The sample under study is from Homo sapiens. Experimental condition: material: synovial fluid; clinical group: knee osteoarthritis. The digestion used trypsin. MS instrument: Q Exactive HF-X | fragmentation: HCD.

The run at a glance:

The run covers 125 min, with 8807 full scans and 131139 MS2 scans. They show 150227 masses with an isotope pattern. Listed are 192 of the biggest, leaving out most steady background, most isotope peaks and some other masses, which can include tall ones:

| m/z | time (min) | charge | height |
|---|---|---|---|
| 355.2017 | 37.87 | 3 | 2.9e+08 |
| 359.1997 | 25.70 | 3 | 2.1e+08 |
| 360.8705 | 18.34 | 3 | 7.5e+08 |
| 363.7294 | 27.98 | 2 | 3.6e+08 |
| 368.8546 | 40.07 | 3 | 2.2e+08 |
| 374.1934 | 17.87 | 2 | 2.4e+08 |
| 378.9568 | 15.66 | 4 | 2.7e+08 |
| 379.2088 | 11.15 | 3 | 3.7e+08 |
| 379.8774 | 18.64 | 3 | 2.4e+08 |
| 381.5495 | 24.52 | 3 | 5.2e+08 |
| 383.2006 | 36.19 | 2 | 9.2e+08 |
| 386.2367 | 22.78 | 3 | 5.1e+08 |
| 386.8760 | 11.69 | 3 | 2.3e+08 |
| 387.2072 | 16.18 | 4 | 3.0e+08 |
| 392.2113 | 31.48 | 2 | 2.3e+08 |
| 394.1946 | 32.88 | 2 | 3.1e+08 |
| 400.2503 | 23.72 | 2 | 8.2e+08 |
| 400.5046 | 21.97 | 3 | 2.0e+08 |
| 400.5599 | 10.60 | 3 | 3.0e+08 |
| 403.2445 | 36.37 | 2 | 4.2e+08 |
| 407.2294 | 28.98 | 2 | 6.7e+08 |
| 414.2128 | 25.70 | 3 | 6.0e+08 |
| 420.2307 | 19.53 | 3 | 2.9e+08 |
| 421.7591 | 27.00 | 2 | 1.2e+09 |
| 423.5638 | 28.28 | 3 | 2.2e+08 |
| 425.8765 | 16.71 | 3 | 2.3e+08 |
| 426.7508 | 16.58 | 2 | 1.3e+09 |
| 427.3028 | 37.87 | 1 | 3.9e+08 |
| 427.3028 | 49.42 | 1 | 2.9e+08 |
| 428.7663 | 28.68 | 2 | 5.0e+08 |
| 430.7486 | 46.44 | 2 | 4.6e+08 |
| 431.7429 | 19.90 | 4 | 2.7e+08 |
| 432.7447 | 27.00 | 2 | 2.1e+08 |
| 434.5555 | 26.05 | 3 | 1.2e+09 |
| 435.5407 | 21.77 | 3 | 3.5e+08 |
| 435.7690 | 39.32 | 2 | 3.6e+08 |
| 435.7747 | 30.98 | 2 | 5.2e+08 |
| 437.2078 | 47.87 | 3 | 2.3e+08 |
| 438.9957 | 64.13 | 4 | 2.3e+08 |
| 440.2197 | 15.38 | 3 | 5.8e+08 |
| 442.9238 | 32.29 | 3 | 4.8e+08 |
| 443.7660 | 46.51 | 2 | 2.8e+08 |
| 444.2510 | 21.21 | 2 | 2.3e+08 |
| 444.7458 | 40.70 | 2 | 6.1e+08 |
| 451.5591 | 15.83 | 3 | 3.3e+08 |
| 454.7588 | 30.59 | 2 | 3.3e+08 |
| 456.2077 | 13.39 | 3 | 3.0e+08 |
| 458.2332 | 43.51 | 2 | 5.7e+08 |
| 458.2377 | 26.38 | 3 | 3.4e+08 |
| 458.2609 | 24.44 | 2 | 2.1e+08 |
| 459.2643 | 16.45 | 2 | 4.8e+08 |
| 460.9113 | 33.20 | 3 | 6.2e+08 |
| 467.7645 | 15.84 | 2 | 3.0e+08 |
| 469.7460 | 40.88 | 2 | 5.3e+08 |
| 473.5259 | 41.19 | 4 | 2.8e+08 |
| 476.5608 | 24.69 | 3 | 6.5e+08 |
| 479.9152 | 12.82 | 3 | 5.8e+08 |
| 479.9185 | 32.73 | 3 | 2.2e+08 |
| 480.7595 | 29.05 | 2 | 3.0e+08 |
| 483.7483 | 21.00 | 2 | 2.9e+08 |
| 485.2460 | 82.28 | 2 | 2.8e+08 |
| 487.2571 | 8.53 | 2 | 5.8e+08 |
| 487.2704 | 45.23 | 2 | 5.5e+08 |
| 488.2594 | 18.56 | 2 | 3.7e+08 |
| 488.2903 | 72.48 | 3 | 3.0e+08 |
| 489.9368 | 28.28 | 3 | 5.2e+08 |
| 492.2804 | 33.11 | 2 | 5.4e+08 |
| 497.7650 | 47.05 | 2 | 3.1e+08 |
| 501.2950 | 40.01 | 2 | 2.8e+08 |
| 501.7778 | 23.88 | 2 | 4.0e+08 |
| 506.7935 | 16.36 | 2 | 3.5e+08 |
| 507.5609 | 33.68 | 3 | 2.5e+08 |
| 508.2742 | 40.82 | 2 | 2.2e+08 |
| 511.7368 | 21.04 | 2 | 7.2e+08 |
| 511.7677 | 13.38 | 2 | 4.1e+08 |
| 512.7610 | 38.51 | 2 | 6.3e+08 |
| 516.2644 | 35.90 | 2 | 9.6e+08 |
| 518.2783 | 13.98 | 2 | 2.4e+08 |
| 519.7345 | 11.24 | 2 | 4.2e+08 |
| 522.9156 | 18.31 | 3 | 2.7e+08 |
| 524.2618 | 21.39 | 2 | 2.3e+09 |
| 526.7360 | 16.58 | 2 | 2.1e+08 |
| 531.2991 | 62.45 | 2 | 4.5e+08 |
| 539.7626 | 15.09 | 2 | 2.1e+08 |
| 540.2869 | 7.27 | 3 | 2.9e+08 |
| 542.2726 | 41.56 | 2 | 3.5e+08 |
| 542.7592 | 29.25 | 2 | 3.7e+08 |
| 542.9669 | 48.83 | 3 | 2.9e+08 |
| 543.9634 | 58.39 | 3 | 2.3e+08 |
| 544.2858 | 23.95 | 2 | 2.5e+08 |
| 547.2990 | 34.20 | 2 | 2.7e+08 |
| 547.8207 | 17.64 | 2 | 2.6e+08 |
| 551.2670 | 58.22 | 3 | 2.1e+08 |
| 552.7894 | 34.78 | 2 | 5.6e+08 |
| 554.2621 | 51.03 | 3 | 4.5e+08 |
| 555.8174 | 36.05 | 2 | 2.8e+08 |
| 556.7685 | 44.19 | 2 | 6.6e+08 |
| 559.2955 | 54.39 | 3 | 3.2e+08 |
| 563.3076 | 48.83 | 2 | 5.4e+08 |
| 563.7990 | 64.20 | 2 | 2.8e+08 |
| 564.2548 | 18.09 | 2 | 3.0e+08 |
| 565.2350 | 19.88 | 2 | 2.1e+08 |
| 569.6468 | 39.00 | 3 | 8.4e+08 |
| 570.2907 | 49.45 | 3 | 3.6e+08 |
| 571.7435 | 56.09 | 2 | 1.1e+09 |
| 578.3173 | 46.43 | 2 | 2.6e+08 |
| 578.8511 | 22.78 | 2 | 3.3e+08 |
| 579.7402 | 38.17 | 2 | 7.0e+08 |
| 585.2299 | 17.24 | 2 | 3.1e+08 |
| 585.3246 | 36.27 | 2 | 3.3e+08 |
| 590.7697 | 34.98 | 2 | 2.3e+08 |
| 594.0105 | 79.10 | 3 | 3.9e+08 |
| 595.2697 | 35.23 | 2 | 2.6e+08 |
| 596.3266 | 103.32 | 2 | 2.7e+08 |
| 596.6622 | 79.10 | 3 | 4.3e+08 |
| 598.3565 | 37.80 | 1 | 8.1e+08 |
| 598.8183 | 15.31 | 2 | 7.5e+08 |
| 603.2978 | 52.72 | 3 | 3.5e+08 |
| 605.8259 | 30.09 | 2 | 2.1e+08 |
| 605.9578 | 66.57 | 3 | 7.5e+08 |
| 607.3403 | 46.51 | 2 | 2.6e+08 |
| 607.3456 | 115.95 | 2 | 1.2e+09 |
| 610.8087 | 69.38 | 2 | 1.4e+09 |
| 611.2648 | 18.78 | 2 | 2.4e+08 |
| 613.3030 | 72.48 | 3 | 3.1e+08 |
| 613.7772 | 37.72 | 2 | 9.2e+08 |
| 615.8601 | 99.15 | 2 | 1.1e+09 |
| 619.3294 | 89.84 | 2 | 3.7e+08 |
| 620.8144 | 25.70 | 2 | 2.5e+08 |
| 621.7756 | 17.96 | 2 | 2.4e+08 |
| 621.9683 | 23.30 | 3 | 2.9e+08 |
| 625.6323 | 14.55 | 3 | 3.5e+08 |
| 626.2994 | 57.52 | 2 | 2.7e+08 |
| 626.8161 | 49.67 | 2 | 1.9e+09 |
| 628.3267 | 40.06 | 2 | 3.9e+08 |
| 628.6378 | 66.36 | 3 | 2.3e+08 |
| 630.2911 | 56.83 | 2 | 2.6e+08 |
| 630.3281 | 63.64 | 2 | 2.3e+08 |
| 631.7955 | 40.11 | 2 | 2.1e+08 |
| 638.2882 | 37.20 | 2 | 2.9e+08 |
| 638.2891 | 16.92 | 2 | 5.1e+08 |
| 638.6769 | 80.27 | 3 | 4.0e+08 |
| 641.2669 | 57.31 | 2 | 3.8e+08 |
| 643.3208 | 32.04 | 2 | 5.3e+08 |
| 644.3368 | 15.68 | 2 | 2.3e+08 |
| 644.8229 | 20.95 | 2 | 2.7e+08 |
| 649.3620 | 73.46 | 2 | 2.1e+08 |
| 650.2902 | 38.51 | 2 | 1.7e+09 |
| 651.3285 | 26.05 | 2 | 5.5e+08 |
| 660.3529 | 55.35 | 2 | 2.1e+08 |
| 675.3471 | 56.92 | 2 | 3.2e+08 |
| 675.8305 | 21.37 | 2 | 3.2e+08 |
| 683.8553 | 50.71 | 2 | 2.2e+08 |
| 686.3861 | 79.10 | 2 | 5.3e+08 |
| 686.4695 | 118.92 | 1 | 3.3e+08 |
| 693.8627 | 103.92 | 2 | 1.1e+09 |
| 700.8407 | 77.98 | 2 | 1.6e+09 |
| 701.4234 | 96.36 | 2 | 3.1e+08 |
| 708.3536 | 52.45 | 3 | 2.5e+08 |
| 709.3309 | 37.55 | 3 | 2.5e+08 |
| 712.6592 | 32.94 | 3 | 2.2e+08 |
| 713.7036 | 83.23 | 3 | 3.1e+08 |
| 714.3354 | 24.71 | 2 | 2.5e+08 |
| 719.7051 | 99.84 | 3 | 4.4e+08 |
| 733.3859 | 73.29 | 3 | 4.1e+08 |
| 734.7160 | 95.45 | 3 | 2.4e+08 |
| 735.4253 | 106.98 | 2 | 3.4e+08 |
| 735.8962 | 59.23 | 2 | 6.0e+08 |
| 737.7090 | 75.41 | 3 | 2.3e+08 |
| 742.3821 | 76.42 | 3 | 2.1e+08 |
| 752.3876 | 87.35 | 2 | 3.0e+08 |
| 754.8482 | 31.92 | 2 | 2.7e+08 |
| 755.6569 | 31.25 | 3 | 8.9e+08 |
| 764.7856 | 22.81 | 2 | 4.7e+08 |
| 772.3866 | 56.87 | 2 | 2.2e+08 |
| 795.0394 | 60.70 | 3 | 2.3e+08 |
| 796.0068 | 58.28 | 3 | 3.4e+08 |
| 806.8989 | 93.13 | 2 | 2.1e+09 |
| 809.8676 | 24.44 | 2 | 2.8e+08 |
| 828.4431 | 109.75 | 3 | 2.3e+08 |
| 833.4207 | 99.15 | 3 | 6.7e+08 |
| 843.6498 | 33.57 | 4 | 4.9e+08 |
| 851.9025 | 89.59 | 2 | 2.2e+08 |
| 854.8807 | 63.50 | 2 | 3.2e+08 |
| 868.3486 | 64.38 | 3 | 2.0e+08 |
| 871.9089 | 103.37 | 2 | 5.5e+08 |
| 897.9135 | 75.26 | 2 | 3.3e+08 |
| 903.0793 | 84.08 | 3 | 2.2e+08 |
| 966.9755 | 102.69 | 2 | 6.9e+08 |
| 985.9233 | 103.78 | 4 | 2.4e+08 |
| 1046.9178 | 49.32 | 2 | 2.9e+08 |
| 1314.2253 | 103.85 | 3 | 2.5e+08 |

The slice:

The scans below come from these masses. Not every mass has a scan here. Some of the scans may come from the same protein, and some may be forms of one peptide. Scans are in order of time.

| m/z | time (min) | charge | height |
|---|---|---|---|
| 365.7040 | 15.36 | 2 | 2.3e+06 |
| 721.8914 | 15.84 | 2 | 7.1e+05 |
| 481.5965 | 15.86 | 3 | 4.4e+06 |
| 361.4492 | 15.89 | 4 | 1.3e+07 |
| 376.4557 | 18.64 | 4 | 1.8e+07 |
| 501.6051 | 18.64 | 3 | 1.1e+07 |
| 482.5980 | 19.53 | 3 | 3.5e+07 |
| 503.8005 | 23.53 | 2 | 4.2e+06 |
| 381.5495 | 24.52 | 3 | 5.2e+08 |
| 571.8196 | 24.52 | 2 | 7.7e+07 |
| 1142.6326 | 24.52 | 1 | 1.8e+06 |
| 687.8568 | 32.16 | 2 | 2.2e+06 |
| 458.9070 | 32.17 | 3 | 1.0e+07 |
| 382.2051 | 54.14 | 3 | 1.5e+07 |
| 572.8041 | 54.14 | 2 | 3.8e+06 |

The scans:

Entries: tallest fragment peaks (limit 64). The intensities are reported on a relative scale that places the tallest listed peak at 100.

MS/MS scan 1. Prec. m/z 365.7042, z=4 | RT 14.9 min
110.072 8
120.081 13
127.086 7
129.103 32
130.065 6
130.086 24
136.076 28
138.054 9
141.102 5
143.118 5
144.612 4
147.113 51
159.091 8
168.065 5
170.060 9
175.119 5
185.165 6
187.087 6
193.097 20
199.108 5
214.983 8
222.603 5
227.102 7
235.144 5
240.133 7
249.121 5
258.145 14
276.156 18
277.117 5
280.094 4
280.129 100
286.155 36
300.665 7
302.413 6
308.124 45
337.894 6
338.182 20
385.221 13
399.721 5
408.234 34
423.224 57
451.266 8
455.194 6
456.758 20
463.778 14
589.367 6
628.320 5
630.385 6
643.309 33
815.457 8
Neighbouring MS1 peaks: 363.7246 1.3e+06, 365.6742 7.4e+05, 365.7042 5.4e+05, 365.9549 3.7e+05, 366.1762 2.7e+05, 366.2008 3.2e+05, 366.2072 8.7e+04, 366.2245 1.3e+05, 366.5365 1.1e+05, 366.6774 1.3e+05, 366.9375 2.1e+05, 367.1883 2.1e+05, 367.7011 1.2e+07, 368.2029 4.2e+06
Top hit: VWVYPPEK[Carbamidomethyl]KEK
Estimated probability: 40%
Other candidates: VWVYPPEKK[Carbamidomethyl]EK (35%)
The doubt is over which residue is modified.
From: Hemopexin (HPX, P02790), if the peptide is right
Annotation, taking the likeliest candidate:
- 129.103: y_1-H2O
- 130.086: y_1-NH3
- 136.076: imm. Y
- 147.113: y_1
- 159.091: imm. W
- 258.145: y_2-H2O
- 276.156: y_2
- 286.155: b_2
- 385.221: b_3
- 399.721: y_6-NH3²⁺
- 408.234: y_6²⁺
- 456.758: y_7²⁺
- 589.367: y_4
- 815.457: y_6

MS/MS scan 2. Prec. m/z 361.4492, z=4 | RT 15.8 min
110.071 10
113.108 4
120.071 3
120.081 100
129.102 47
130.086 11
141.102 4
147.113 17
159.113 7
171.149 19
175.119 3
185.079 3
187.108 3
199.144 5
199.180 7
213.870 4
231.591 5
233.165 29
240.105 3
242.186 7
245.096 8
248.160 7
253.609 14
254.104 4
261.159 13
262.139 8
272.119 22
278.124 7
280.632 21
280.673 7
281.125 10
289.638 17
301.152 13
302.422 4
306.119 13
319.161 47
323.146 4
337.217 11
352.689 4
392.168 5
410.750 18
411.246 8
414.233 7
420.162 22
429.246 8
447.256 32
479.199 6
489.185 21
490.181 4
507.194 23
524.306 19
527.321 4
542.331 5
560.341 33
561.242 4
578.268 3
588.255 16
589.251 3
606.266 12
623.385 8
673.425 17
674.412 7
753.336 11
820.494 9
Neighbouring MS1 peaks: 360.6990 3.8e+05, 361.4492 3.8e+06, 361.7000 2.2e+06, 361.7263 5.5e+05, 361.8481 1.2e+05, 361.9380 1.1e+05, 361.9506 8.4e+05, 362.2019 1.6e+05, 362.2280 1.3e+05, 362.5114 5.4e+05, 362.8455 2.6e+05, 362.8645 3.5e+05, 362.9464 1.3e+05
Top hit: QGHNSVFLIKGDK
Estimated probability: 99%
Other candidates: none found
From: Hemopexin (HPX, P02790)
Annotation:
- 110.071: imm. H
- 120.081: imm. F
- 129.102: y_1-H2O
- 130.086: y_1-NH3
- 147.113: y_1
- 159.113: internal SV-CO
- 187.108: internal SV
- 233.165: internal FL-CO
- 242.186: internal IK
- 253.609: b_5-H2O²⁺
- 254.104: b_5-NH3²⁺
- 261.159: internal FL
- 262.139: y_2
- 280.673: y_5²⁺
- 301.152: y_3-H2O
- 306.119: b_3-NH3
- 319.161: y_3
- 323.146: b_3
- 337.217: y_6²⁺
- 410.750: y_7²⁺
- 414.233: internal IKGD
- 420.162: b_4-NH3
- 429.246: y_4-H2O
- 447.256: y_4
- 507.194: b_5-NH3
- 542.331: y_5-H2O
- 560.341: y_5
- 606.266: b_6-NH3
- 673.425: y_6
- 753.336: b_7-NH3
- 820.494: y_7

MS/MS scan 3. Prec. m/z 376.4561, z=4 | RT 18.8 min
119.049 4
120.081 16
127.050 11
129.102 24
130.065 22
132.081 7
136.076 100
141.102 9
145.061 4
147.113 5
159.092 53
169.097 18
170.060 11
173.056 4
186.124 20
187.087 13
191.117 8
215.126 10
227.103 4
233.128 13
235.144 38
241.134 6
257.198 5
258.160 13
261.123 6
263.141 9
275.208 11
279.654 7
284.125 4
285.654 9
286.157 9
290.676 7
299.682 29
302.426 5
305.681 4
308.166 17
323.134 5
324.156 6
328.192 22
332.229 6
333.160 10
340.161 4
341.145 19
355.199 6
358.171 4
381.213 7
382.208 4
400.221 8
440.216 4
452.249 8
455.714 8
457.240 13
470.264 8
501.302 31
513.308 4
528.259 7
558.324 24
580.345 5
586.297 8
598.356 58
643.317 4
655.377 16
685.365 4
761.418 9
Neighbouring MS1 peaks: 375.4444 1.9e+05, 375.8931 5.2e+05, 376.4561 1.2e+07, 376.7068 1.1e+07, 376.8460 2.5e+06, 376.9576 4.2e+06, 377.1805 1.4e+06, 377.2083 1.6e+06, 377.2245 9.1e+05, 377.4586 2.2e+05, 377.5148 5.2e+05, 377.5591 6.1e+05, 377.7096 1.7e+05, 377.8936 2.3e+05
Top hit: GDK[Carbamidomethyl]VWVYPPEKK
Estimated probability: 60%
Other candidates: [Carbamidomethyl]-GDKVWVYPPEKK (10%)
The doubt is over which residue is modified.
From: Hemopexin (HPX, P02790), if the peptide is right
Annotation, taking the likeliest candidate:
- 129.102: y_1-H2O
- 136.076: imm. Y
- 145.061: a_2
- 147.113: y_1
- 159.092: imm. W
- 173.056: b_2
- 227.103: internal PE
- 233.128: internal YP-CO
- 235.144: internal VY-CO
- 257.198: y_2-H2O
- 258.160: internal VW-CO
- 261.123: internal YP
- 263.141: internal VY
- 275.208: y_2
- 286.157: internal VW
- 290.676: y_5-H2O²⁺
- 299.682: y_5²⁺
- 324.156: internal PPE
- 340.161: b_3-H2O
- 341.145: b_3-NH3
- 355.199: internal PEK
- 358.171: b_3
- 381.213: y_6²⁺
- 400.221: internal DK[Carbamidomethyl]V
- 440.216: b_4-NH3
- 452.249: internal PPEK
- 457.240: b_4
- 501.302: y_4
- 580.345: y_5-H2O
- 586.297: internal DK[Carbamidomethyl]VW
- 598.356: y_5
- 643.317: b_5
- 761.418: y_6

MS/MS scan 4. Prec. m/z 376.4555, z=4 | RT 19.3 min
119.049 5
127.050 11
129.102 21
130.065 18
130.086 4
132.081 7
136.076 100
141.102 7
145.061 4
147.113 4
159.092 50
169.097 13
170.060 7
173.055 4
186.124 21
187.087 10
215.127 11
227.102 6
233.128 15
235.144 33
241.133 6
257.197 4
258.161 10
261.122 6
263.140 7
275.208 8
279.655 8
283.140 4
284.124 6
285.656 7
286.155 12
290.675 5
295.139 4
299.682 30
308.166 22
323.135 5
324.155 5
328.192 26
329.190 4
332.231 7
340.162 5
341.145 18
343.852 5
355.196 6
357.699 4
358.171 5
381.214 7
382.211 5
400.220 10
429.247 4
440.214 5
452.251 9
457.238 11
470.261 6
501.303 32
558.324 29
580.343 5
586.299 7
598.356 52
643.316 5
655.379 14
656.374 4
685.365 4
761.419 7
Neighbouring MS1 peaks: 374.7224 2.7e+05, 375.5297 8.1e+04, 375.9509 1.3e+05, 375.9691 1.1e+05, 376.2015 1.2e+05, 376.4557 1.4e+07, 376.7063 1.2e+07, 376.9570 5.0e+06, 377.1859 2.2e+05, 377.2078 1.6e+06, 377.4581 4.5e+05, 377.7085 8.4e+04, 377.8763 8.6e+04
Top hit: GDK[Carbamidomethyl]VWVYPPEKK
Estimated probability: 65%
Other candidates: none found
From: Hemopexin (HPX, P02790), if the peptide is right
Annotation:
- 129.102: y_1-H2O
- 130.086: y_1-NH3
- 136.076: imm. Y
- 145.061: a_2
- 147.113: y_1
- 159.092: imm. W
- 173.055: b_2
- 227.102: internal PE
- 233.128: internal YP-CO
- 235.144: internal VY-CO
- 257.197: y_2-H2O
- 258.161: internal VW-CO
- 261.122: internal YP
- 263.140: internal VY
- 275.208: y_2
- 286.155: internal VW
- 290.675: y_5-H2O²⁺
- 299.682: y_5²⁺
- 324.155: internal PPE
- 340.162: b_3-H2O
- 341.145: b_3-NH3
- 355.196: internal PEK
- 358.171: b_3
- 381.214: y_6²⁺
- 400.220: internal DK[Carbamidomethyl]V
- 429.247: a_4
- 440.214: b_4-NH3
- 452.251: internal PPEK
- 457.238: b_4
- 501.303: y_4
- 580.343: y_5-H2O
- 586.299: internal DK[Carbamidomethyl]VW
- 598.356: y_5
- 643.316: b_5
- 761.419: y_6

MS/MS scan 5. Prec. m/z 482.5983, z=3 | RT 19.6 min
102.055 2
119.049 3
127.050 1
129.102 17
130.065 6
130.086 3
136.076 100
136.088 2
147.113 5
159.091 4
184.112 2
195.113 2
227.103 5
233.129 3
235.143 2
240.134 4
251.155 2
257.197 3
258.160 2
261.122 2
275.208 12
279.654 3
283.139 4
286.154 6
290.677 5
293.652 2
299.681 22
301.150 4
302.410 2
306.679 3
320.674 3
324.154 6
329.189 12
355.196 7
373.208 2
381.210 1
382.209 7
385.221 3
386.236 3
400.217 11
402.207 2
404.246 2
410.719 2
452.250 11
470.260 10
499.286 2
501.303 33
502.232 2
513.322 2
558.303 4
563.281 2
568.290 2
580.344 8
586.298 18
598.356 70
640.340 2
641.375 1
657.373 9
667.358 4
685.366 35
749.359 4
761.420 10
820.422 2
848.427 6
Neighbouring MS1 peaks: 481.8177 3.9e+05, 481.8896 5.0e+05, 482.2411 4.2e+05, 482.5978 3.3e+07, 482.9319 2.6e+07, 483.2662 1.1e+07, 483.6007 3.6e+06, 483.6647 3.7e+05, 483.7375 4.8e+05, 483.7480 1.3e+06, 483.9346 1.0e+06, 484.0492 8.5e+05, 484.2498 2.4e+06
Top hit: GDKVWVYPPEKK
Estimated probability: 99%
Other candidates: none found
From: Hemopexin (HPX, P02790)
Annotation:
- 102.055: imm. E
- 129.102: y_1-H2O
- 130.086: y_1-NH3
- 136.076: imm. Y
- 147.113: y_1
- 159.091: imm. W
- 195.113: internal PP
- 227.103: internal PE
- 233.129: internal YP-CO
- 251.155: y_4²⁺
- 257.197: y_2-H2O
- 258.160: internal VW-CO
- 261.122: internal YP
- 275.208: y_2
- 283.139: b_3-H2O
- 286.154: internal VW
- 290.677: y_5-H2O²⁺
- 293.652: b_5²⁺
- 299.681: y_5²⁺
- 301.150: b_3
- 324.154: internal PPE
- 355.196: internal PEK
- 381.210: y_6²⁺
- 382.209: b_4-H2O
- 385.221: internal VWV
- 386.236: y_3-H2O
- 400.217: b_4
- 404.246: y_3
- 452.250: internal PPEK
- 501.303: y_4
- 558.303: a_5
- 568.290: b_5-H2O
- 580.344: y_5-H2O
- 586.298: b_5
- 598.356: y_5
- 657.373: a_6
- 667.358: b_6-H2O
- 685.366: b_6
- 761.420: y_6
- 848.427: b_7

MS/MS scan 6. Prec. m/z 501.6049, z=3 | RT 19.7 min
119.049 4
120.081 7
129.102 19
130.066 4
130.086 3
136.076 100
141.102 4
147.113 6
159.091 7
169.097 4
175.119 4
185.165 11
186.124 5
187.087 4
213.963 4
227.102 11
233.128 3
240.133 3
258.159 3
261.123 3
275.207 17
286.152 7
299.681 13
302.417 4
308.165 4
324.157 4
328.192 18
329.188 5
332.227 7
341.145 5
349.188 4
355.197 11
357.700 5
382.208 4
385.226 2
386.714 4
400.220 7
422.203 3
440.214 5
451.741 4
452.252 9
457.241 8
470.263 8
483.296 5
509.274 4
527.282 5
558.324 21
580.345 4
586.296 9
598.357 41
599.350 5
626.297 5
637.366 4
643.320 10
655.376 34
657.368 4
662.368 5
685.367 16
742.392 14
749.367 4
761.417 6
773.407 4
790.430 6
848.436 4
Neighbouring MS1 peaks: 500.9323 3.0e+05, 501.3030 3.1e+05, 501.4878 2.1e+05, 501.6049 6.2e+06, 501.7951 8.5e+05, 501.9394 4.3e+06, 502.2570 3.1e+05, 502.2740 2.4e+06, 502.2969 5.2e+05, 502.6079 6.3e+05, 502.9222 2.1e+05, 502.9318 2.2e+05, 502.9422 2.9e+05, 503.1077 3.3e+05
Top hit: GDKVWVYPPEK[Carbamidomethyl]K
Estimated probability: 25%
Other candidates: GDK[Carbamidomethyl]VWVYPPEKK (20%); [Carbamidomethyl]-GDKVWVYPPEKK (15%); GD[Carbamidomethyl]KVWVYPPEKK (5%)
The doubt is over which residue is modified.
From: Hemopexin (HPX, P02790), if the peptide is right
Annotation, taking the likeliest candidate:
- 129.102: y_1-H2O
- 130.086: y_1-NH3
- 136.076: imm. Y
- 147.113: y_1
- 159.091: imm. W
- 227.102: internal PE
- 233.128: internal YP-CO
- 258.159: internal VW-CO
- 261.123: internal YP
- 286.152: internal VW
- 324.157: internal PPE
- 328.192: y_5²⁺
- 332.227: y_2
- 382.208: b_4-H2O
- 385.226: internal VWV
- 400.220: b_4
- 457.241: internal VYPP
- 509.274: internal PPEK[Carbamidomethyl]
- 558.324: y_4
- 586.296: b_5
- 637.366: y_5-H2O
- 655.376: y_5
- 657.368: y_10-NH3²⁺
- 685.367: b_6
- 848.436: b_7

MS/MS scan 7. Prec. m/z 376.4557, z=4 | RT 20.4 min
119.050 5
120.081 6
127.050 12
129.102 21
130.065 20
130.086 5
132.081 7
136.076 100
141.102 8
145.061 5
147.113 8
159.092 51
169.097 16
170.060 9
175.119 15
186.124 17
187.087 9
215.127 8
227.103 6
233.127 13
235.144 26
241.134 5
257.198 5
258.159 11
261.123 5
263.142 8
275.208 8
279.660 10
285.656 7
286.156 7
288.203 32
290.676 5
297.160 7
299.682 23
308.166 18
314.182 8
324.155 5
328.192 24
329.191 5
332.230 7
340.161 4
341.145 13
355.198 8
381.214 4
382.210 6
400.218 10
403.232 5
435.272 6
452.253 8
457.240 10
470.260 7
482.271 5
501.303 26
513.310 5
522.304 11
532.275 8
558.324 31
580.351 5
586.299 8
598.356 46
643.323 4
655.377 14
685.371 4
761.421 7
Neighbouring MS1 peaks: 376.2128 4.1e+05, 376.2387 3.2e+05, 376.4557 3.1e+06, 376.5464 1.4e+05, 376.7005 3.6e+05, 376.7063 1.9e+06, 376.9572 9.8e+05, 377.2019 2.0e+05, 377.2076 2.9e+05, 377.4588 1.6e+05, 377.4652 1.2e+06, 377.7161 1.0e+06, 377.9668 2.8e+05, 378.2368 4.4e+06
Against scan 5, this peptide measures about 57.02 Da heavier. Shared peaks include that scan's y_1, y_2, y_4, y_5, y_5²⁺, y_6 and y_6²⁺. Shifted by that mass: that scan's b_4 to 457.240, b_5 to 643.323.
Top hit: GDK[Carbamidomethyl]VWVYPPEKK
Estimated probability: 55%
Other candidates: [Carbamidomethyl]-GDKVWVYPPEKK (10%)
The doubt is over which residue is modified.
From: Hemopexin (HPX, P02790), if the peptide is right
Annotation, taking the likeliest candidate:
- 129.102: y_1-H2O
- 130.086: y_1-NH3
- 136.076: imm. Y
- 145.061: a_2
- 147.113: y_1
- 159.092: imm. W
- 257.198: y_2-H2O
- 275.208: y_2
- 290.676: y_5-H2O²⁺
- 299.682: y_5²⁺
- 324.155: internal PPE
- 340.161: b_3-H2O
- 341.145: b_3-NH3
- 355.198: internal PEK
- 381.214: y_6²⁺
- 400.218: internal DK[Carbamidomethyl]V
- 452.253: internal PPEK
- 457.240: b_4
- 501.303: y_4
- 580.351: y_5-H2O
- 586.299: internal DK[Carbamidomethyl]VW
- 598.356: y_5
- 643.323: b_5
- 761.421: y_6

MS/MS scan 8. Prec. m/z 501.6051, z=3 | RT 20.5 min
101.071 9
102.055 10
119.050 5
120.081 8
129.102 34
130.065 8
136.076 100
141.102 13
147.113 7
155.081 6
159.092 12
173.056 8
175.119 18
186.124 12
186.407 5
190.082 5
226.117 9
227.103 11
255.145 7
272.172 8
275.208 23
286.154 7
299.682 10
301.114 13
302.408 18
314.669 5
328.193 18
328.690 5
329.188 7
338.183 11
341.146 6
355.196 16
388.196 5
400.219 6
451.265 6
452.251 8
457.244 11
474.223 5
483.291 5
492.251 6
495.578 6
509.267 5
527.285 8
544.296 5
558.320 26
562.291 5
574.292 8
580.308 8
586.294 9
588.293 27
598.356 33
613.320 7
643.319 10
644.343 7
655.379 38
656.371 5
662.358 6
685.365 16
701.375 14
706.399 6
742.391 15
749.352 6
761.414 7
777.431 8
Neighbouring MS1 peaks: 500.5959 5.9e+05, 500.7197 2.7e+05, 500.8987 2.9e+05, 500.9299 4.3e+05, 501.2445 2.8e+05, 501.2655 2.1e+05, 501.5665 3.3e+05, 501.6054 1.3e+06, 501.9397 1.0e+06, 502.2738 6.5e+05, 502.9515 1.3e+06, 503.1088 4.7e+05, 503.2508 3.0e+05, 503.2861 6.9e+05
Top hit: GDK[Carbamidomethyl]VWVYPPEKK
Estimated probability: 45%
Other candidates: GDKVWVYPPE[Carbamidomethyl]KK (20%)
The doubt is over which residue is modified.
From: Hemopexin (HPX, P02790), if the peptide is right
Annotation, taking the likeliest candidate:
- 102.055: imm. E
- 129.102: y_1-H2O
- 136.076: imm. Y
- 147.113: y_1
- 159.092: imm. W
- 173.056: b_2
- 275.208: y_2
- 299.682: y_5²⁺
- 341.146: b_3-NH3
- 355.196: internal PEK
- 400.219: internal DK[Carbamidomethyl]V
- 452.251: internal PPEK
- 457.244: b_4
- 483.291: y_4-H2O
- 586.294: internal DK[Carbamidomethyl]VW
- 598.356: y_5
- 643.319: b_5
- 742.391: b_6
- 761.414: y_6

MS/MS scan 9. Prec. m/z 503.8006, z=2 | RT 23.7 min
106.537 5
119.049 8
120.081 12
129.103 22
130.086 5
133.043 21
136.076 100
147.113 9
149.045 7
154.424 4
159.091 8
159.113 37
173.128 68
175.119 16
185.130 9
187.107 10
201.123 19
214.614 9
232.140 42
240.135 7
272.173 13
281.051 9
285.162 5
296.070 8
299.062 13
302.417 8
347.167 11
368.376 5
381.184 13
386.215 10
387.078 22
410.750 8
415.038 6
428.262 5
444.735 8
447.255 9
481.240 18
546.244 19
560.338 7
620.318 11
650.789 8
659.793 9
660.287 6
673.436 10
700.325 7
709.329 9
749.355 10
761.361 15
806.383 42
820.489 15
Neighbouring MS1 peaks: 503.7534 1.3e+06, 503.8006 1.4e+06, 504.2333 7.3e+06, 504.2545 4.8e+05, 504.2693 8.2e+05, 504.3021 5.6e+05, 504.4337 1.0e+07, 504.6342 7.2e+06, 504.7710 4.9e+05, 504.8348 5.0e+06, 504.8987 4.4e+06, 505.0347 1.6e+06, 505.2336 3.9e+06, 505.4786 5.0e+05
Relative to scan 2, the neutral mass is about 436.18 Da lighter. The peaks in common include that scan's y_1, y_7 and y_7²⁺.
Top hit: SVFLIKGDK
Estimated probability: 75%
Other candidates: none found
From: Hemopexin (HPX, P02790), if the peptide is right
Annotation:
- 120.081: imm. F
- 129.103: y_1-H2O
- 130.086: y_1-NH3
- 147.113: y_1
- 159.113: a_2
- 187.107: b_2
- 410.750: y_7²⁺
- 447.255: b_4
- 560.338: b_5
- 820.489: y_7

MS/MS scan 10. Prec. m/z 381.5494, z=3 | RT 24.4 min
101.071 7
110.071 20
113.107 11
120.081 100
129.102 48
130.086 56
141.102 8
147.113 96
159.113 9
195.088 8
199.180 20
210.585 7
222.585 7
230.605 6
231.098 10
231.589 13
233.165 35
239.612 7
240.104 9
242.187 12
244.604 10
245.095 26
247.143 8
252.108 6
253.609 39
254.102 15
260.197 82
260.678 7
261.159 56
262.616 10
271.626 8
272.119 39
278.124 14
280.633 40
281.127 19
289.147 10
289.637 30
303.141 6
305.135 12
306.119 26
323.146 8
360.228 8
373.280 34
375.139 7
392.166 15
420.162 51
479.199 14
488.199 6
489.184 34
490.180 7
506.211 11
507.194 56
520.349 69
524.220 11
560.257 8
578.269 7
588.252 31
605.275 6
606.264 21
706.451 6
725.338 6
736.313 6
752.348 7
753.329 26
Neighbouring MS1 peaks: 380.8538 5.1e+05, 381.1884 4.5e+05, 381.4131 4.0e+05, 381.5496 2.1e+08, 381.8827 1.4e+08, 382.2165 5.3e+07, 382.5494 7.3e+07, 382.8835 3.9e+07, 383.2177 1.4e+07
Compared with scan 2, this peptide measures about 300.14 Da lighter. The peaks in common include scan 2's b_3 and y_1. Moved by the same mass, divided by the ion's charge: that scan's y_5 to 260.197 (y_2 here), y_6 to 373.280 (y_3 here), y_7 to 520.349 (y_4 here), y_7²⁺ to 260.678 (y_4²⁺ here).
Top hit: QGHNSVFLIK
Estimated probability: 99%
Other candidates: none found
From: Hemopexin (HPX, P02790)
Annotation:
- 101.071: a_1
- 110.071: imm. H
- 120.081: imm. F
- 129.102: y_1-H2O
- 130.086: y_1-NH3
- 147.113: y_1
- 195.088: internal GH
- 210.585: b_4-NH3²⁺
- 233.165: internal FL-CO
- 242.187: y_2-H2O
- 247.143: internal VF
- 252.108: internal HN
- 253.609: b_5-H2O²⁺
- 254.102: b_5-NH3²⁺
- 260.197: y_2
- 260.678: y_4²⁺
- 261.159: internal FL
- 262.616: b_5²⁺
- 303.141: b_6-H2O²⁺
- 305.135: b_3-H2O
- 306.119: b_3-NH3
- 323.146: b_3
- 360.228: internal VFL
- 373.280: y_3
- 420.162: b_4-NH3
- 506.211: b_5-H2O
- 507.194: b_5-NH3
- 520.349: y_4
- 524.220: b_5
- 605.275: b_6-H2O
- 606.264: b_6-NH3
- 706.451: y_6
- 752.348: b_7-H2O
- 753.329: b_7-NH3

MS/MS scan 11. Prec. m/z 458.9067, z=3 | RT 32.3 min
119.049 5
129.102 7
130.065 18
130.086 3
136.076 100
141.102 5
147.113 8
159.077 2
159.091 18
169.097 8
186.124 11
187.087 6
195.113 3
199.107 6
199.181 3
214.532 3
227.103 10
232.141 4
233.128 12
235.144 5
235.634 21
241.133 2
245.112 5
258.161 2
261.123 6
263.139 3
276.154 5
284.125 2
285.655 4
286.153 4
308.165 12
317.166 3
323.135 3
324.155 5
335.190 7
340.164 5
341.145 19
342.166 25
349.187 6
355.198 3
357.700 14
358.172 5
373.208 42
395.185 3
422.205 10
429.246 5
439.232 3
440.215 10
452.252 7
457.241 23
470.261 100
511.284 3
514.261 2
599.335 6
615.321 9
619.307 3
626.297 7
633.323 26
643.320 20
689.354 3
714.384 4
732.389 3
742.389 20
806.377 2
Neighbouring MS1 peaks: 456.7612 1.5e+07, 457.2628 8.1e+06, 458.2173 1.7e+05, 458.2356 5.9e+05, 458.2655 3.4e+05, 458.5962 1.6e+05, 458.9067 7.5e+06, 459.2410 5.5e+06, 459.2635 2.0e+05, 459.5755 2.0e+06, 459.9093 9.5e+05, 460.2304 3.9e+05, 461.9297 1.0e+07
Top hit: GDK[Carbamidomethyl]VWVYPPEK
Estimated probability: 55%
Other candidates: [Carbamidomethyl]-GDKVWVYPPEK (15%)
The doubt is over which residue is modified.
From: Hemopexin (HPX, P02790), if the peptide is right
Annotation, taking the likeliest candidate:
- 129.102: y_1-H2O
- 130.086: y_1-NH3
- 136.076: imm. Y
- 147.113: y_1
- 159.091: imm. W
- 195.113: internal PP
- 199.107: internal PE-CO
- 227.103: internal PE
- 233.128: internal YP-CO
- 235.144: internal VY-CO
- 235.634: y_4²⁺
- 258.161: internal VW-CO
- 261.123: internal YP
- 263.139: internal VY
- 276.154: y_2
- 286.153: internal VW
- 317.166: y_5²⁺
- 324.155: internal PPE
- 340.164: b_3-H2O
- 341.145: b_3-NH3
- 355.198: y_3-H2O
- 358.172: b_3
- 373.208: y_3
- 429.246: a_4
- 439.232: b_4-H2O
- 440.215: b_4-NH3
- 452.252: y_4-H2O
- 457.241: b_4
- 470.261: y_4
- 615.321: a_5
- 626.297: b_5-NH3
- 633.323: y_5
- 643.320: b_5
- 714.384: y_6-H2O
- 732.389: y_6
- 742.389: b_6

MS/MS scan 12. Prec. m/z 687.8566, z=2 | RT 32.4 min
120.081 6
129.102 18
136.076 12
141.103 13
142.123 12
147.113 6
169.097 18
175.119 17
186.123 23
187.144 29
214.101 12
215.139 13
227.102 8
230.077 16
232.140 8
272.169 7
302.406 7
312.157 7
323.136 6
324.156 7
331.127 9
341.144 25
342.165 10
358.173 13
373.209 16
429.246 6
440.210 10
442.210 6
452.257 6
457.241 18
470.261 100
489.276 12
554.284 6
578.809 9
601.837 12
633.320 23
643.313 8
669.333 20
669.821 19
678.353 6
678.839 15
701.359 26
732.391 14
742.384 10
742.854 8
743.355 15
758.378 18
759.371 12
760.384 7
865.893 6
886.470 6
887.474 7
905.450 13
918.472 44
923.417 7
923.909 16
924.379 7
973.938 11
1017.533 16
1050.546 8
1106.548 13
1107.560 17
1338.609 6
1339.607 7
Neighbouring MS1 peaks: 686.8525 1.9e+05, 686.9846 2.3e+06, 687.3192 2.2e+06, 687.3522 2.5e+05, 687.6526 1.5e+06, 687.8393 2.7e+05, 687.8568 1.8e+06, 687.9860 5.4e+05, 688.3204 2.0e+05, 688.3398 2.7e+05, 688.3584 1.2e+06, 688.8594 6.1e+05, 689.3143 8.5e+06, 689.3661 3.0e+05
Top hit: GDK[Carbamidomethyl]VWVYPPEK
Estimated probability: 35%
Other candidates: [Carbamidomethyl]-GDKVWVYPPEK (30%); GD[Carbamidomethyl]KVWVYPPEK (5%)
The doubt is over which residue is modified.
From: Hemopexin (HPX, P02790), if the peptide is right
Annotation, taking the likeliest candidate:
- 129.102: y_1-H2O
- 136.076: imm. Y
- 147.113: y_1
- 227.102: internal PE
- 324.156: internal PPE
- 341.144: b_3-NH3
- 358.173: b_3
- 373.209: y_3
- 429.246: a_4
- 440.210: b_4-NH3
- 452.257: y_4-H2O
- 457.241: b_4
- 470.261: y_4
- 601.837: y_9²⁺
- 633.320: y_5
- 643.313: b_5
- 678.839: prec-H2O²⁺
- 732.391: y_6
- 742.384: b_6
- 905.450: b_7
- 918.472: y_7
- 1017.533: y_8

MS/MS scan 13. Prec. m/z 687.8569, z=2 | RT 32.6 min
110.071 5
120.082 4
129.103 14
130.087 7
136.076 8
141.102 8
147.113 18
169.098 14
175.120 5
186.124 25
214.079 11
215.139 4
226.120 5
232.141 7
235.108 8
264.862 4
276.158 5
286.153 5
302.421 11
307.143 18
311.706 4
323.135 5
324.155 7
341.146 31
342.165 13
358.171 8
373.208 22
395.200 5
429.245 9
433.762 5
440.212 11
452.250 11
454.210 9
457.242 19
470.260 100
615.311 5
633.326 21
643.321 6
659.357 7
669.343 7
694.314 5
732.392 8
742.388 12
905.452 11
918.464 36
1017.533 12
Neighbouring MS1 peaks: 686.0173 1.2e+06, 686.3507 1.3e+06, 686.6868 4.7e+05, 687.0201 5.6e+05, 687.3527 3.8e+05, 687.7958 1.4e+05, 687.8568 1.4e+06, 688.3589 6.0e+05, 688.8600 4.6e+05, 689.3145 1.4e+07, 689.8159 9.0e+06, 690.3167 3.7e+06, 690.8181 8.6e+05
Top hit: GDK[Carbamidomethyl]VWVYPPEK
Estimated probability: 50%
Other candidates: [Carbamidomethyl]-GDKVWVYPPEK (20%)
The doubt is over which residue is modified.
From: Hemopexin (HPX, P02790), if the peptide is right
Annotation, taking the likeliest candidate:
- 129.103: y_1-H2O
- 130.087: y_1-NH3
- 136.076: imm. Y
- 147.113: y_1
- 276.158: y_2
- 286.153: internal VW
- 324.155: internal PPE
- 341.146: b_3-NH3
- 358.171: b_3
- 373.208: y_3
- 429.245: a_4
- 440.212: b_4-NH3
- 452.250: y_4-H2O
- 457.242: b_4
- 470.260: y_4
- 615.311: y_5-H2O
- 633.326: y_5
- 643.321: b_5
- 732.392: y_6
- 742.388: b_6
- 905.452: b_7
- 918.464: y_7
- 1017.533: y_8

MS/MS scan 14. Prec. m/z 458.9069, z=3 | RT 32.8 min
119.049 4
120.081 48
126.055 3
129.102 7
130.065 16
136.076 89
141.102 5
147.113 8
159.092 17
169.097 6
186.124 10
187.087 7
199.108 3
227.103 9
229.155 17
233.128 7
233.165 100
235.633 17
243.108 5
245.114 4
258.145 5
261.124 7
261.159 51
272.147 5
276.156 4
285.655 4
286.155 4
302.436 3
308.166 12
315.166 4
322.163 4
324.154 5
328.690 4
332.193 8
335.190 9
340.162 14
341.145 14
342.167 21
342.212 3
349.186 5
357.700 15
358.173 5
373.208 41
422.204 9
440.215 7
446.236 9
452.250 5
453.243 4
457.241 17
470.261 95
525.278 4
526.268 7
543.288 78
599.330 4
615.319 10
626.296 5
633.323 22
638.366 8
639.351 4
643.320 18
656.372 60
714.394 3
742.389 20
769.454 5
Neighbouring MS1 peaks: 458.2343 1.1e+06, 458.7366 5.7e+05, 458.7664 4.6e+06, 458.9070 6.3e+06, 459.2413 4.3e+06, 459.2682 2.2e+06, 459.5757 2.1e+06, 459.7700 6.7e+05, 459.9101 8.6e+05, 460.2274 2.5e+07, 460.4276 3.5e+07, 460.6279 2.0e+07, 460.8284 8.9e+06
Top hit: GDK[Carbamidomethyl]VWVYPPEK
Estimated probability: 65%
Other candidates: GD[Carbamidomethyl]KVWVYPPEK (5%)
The doubt is over which residue is modified.
From: Hemopexin (HPX, P02790), if the peptide is right
Annotation, taking the likeliest candidate:
- 129.102: y_1-H2O
- 136.076: imm. Y
- 147.113: y_1
- 159.092: imm. W
- 199.108: internal PE-CO
- 227.103: internal PE
- 233.128: internal YP-CO
- 235.633: y_4²⁺
- 258.145: y_2-H2O
- 261.124: internal YP
- 276.156: y_2
- 286.155: internal VW
- 322.163: b_5²⁺
- 324.154: internal PPE
- 340.162: b_3-H2O
- 341.145: b_3-NH3
- 358.173: b_3
- 373.208: y_3
- 440.215: b_4-NH3
- 452.250: y_4-H2O
- 457.241: b_4
- 470.261: y_4
- 615.319: y_5-H2O
- 626.296: b_5-NH3
- 633.323: y_5
- 643.320: b_5
- 714.394: a_6
- 742.389: b_6

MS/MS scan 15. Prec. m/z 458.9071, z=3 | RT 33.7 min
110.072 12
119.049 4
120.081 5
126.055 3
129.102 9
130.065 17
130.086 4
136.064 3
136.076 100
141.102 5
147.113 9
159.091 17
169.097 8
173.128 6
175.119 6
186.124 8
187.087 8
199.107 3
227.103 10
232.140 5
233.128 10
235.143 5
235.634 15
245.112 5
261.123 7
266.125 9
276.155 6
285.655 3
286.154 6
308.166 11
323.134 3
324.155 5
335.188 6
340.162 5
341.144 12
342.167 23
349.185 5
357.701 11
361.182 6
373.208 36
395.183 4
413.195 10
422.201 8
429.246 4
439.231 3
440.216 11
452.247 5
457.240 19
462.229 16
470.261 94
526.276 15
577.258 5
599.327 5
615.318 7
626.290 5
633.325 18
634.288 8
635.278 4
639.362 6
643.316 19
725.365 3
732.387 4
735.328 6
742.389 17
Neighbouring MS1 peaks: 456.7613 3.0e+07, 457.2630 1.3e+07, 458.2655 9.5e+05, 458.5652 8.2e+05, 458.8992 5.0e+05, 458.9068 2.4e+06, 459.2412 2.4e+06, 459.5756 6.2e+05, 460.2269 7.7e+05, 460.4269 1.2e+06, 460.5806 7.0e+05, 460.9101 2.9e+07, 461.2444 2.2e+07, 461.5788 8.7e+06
Top hit: GDK[Carbamidomethyl]VWVYPPEK
Estimated probability: 60%
Other candidates: [Carbamidomethyl]-GDKVWVYPPEK (10%); GD[Carbamidomethyl]KVWVYPPEK (5%)
The doubt is over which residue is modified.
From: Hemopexin (HPX, P02790), if the peptide is right
Annotation, taking the likeliest candidate:
- 129.102: y_1-H2O
- 130.086: y_1-NH3
- 136.076: imm. Y
- 147.113: y_1
- 159.091: imm. W
- 199.107: internal PE-CO
- 227.103: internal PE
- 233.128: internal YP-CO
- 235.634: y_4²⁺
- 261.123: internal YP
- 276.155: y_2
- 286.154: internal VW
- 324.155: internal PPE
- 340.162: b_3-H2O
- 341.144: b_3-NH3
- 373.208: y_3
- 429.246: a_4
- 439.231: b_4-H2O
- 440.216: b_4-NH3
- 452.247: y_4-H2O
- 457.240: b_4
- 470.261: y_4
- 615.318: y_5-H2O
- 626.290: b_5-NH3
- 633.325: y_5
- 643.316: b_5
- 725.365: b_6-NH3
- 732.387: y_6
- 742.389: b_6

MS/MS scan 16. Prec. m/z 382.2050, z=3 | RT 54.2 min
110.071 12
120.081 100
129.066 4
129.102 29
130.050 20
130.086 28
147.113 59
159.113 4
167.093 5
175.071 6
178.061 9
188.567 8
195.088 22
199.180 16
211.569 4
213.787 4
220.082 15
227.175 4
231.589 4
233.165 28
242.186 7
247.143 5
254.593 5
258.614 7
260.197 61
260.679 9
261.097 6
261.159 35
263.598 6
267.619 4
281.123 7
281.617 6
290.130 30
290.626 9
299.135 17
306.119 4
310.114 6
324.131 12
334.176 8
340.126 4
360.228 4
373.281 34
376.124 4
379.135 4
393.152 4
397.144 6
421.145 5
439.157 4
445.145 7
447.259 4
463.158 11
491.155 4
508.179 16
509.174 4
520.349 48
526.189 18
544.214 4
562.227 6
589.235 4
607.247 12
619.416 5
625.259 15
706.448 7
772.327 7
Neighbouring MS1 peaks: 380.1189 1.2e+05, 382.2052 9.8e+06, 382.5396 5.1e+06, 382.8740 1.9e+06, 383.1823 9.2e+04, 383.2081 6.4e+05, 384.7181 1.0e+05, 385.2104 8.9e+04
Against scan 10, this peptide measures about 1.97 Da heavier. Recurring here: scan 10's y_1, y_2, y_3, y_4, y_4²⁺ and y_6. Moved by the same mass, divided by the ion's charge: that scan's b_5 to 526.189, b_5²⁺ to 263.598.
Top hit: Q[Deamidated]GHN[Deamidated]SVFLIK
Estimated probability: 99%
Other candidates: none found
From: Hemopexin (HPX, P02790)
Annotation:
- 110.071: imm. H
- 120.081: imm. F
- 129.102: y_1-H2O
- 130.086: y_1-NH3
- 147.113: y_1
- 167.093: internal GH-CO
- 195.088: internal GH
- 199.180: internal LI-CO
- 211.569: b_4-NH3²⁺
- 220.082: b_4²⁺
- 227.175: internal LI
- 233.165: internal FL-CO
- 242.186: y_2-H2O
- 247.143: internal VF
- 254.593: b_5-H2O²⁺
- 260.197: y_2
- 260.679: y_4²⁺
- 261.159: internal FL
- 263.598: b_5²⁺
- 306.119: b_3-H2O
- 310.114: internal GHN[Deamidated]
- 324.131: b_3
- 334.176: internal SVF
- 340.126: internal HN[Deamidated]S
- 360.228: internal VFL
- 373.281: y_3
- 397.144: internal GHN[Deamidated]S
- 421.145: b_4-H2O
- 439.157: b_4
- 447.259: internal SVFL
- 508.179: b_5-H2O
- 520.349: y_4
- 526.189: b_5
- 607.247: b_6-H2O
- 619.416: y_5
- 625.259: b_6
- 706.448: y_6
- 772.327: b_7

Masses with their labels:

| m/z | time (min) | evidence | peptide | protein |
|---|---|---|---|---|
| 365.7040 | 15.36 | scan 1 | VWVYPPEK[Carbamidomethyl]KEK (only a guess) | HPX, if the peptide is right |
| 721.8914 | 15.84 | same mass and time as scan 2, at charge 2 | QGHNSVFLIKGDK | HPX |
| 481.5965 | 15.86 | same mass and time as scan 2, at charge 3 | QGHNSVFLIKGDK | HPX |
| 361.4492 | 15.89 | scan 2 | QGHNSVFLIKGDK | HPX |
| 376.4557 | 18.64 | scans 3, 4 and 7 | GDK[Carbamidomethyl]VWVYPPEKK (uncertain) | HPX, if the peptide is right |
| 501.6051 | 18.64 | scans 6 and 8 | GDK[Carbamidomethyl]VWVYPPEKK (only a guess) | HPX, if the peptide is right |
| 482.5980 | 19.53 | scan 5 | GDKVWVYPPEKK | HPX |
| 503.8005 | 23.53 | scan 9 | SVFLIKGDK (uncertain) | HPX, if the peptide is right |
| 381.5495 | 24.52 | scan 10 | QGHNSVFLIK | HPX |
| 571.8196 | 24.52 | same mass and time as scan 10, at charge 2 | QGHNSVFLIK | HPX |
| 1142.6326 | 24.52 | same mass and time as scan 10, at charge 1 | QGHNSVFLIK | HPX |
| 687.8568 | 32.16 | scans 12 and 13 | GDK[Carbamidomethyl]VWVYPPEK (uncertain) | HPX, if the peptide is right |
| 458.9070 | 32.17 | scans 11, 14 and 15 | GDK[Carbamidomethyl]VWVYPPEK (uncertain) | HPX, if the peptide is right |
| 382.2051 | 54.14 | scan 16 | Q[Deamidated]GHN[Deamidated]SVFLIK | HPX |
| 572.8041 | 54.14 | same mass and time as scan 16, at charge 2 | Q[Deamidated]GHN[Deamidated]SVFLIK | HPX |

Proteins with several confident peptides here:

- Scans 2, 5, 10 and 16: 3 peptides of Hemopexin (HPX, P02790). These scans cover residues 103-124 of its 462 residues. Scans 1, 3, 4, 6, 7, 8, 9, 11, 12, 13, 14 and 15 may belong here too.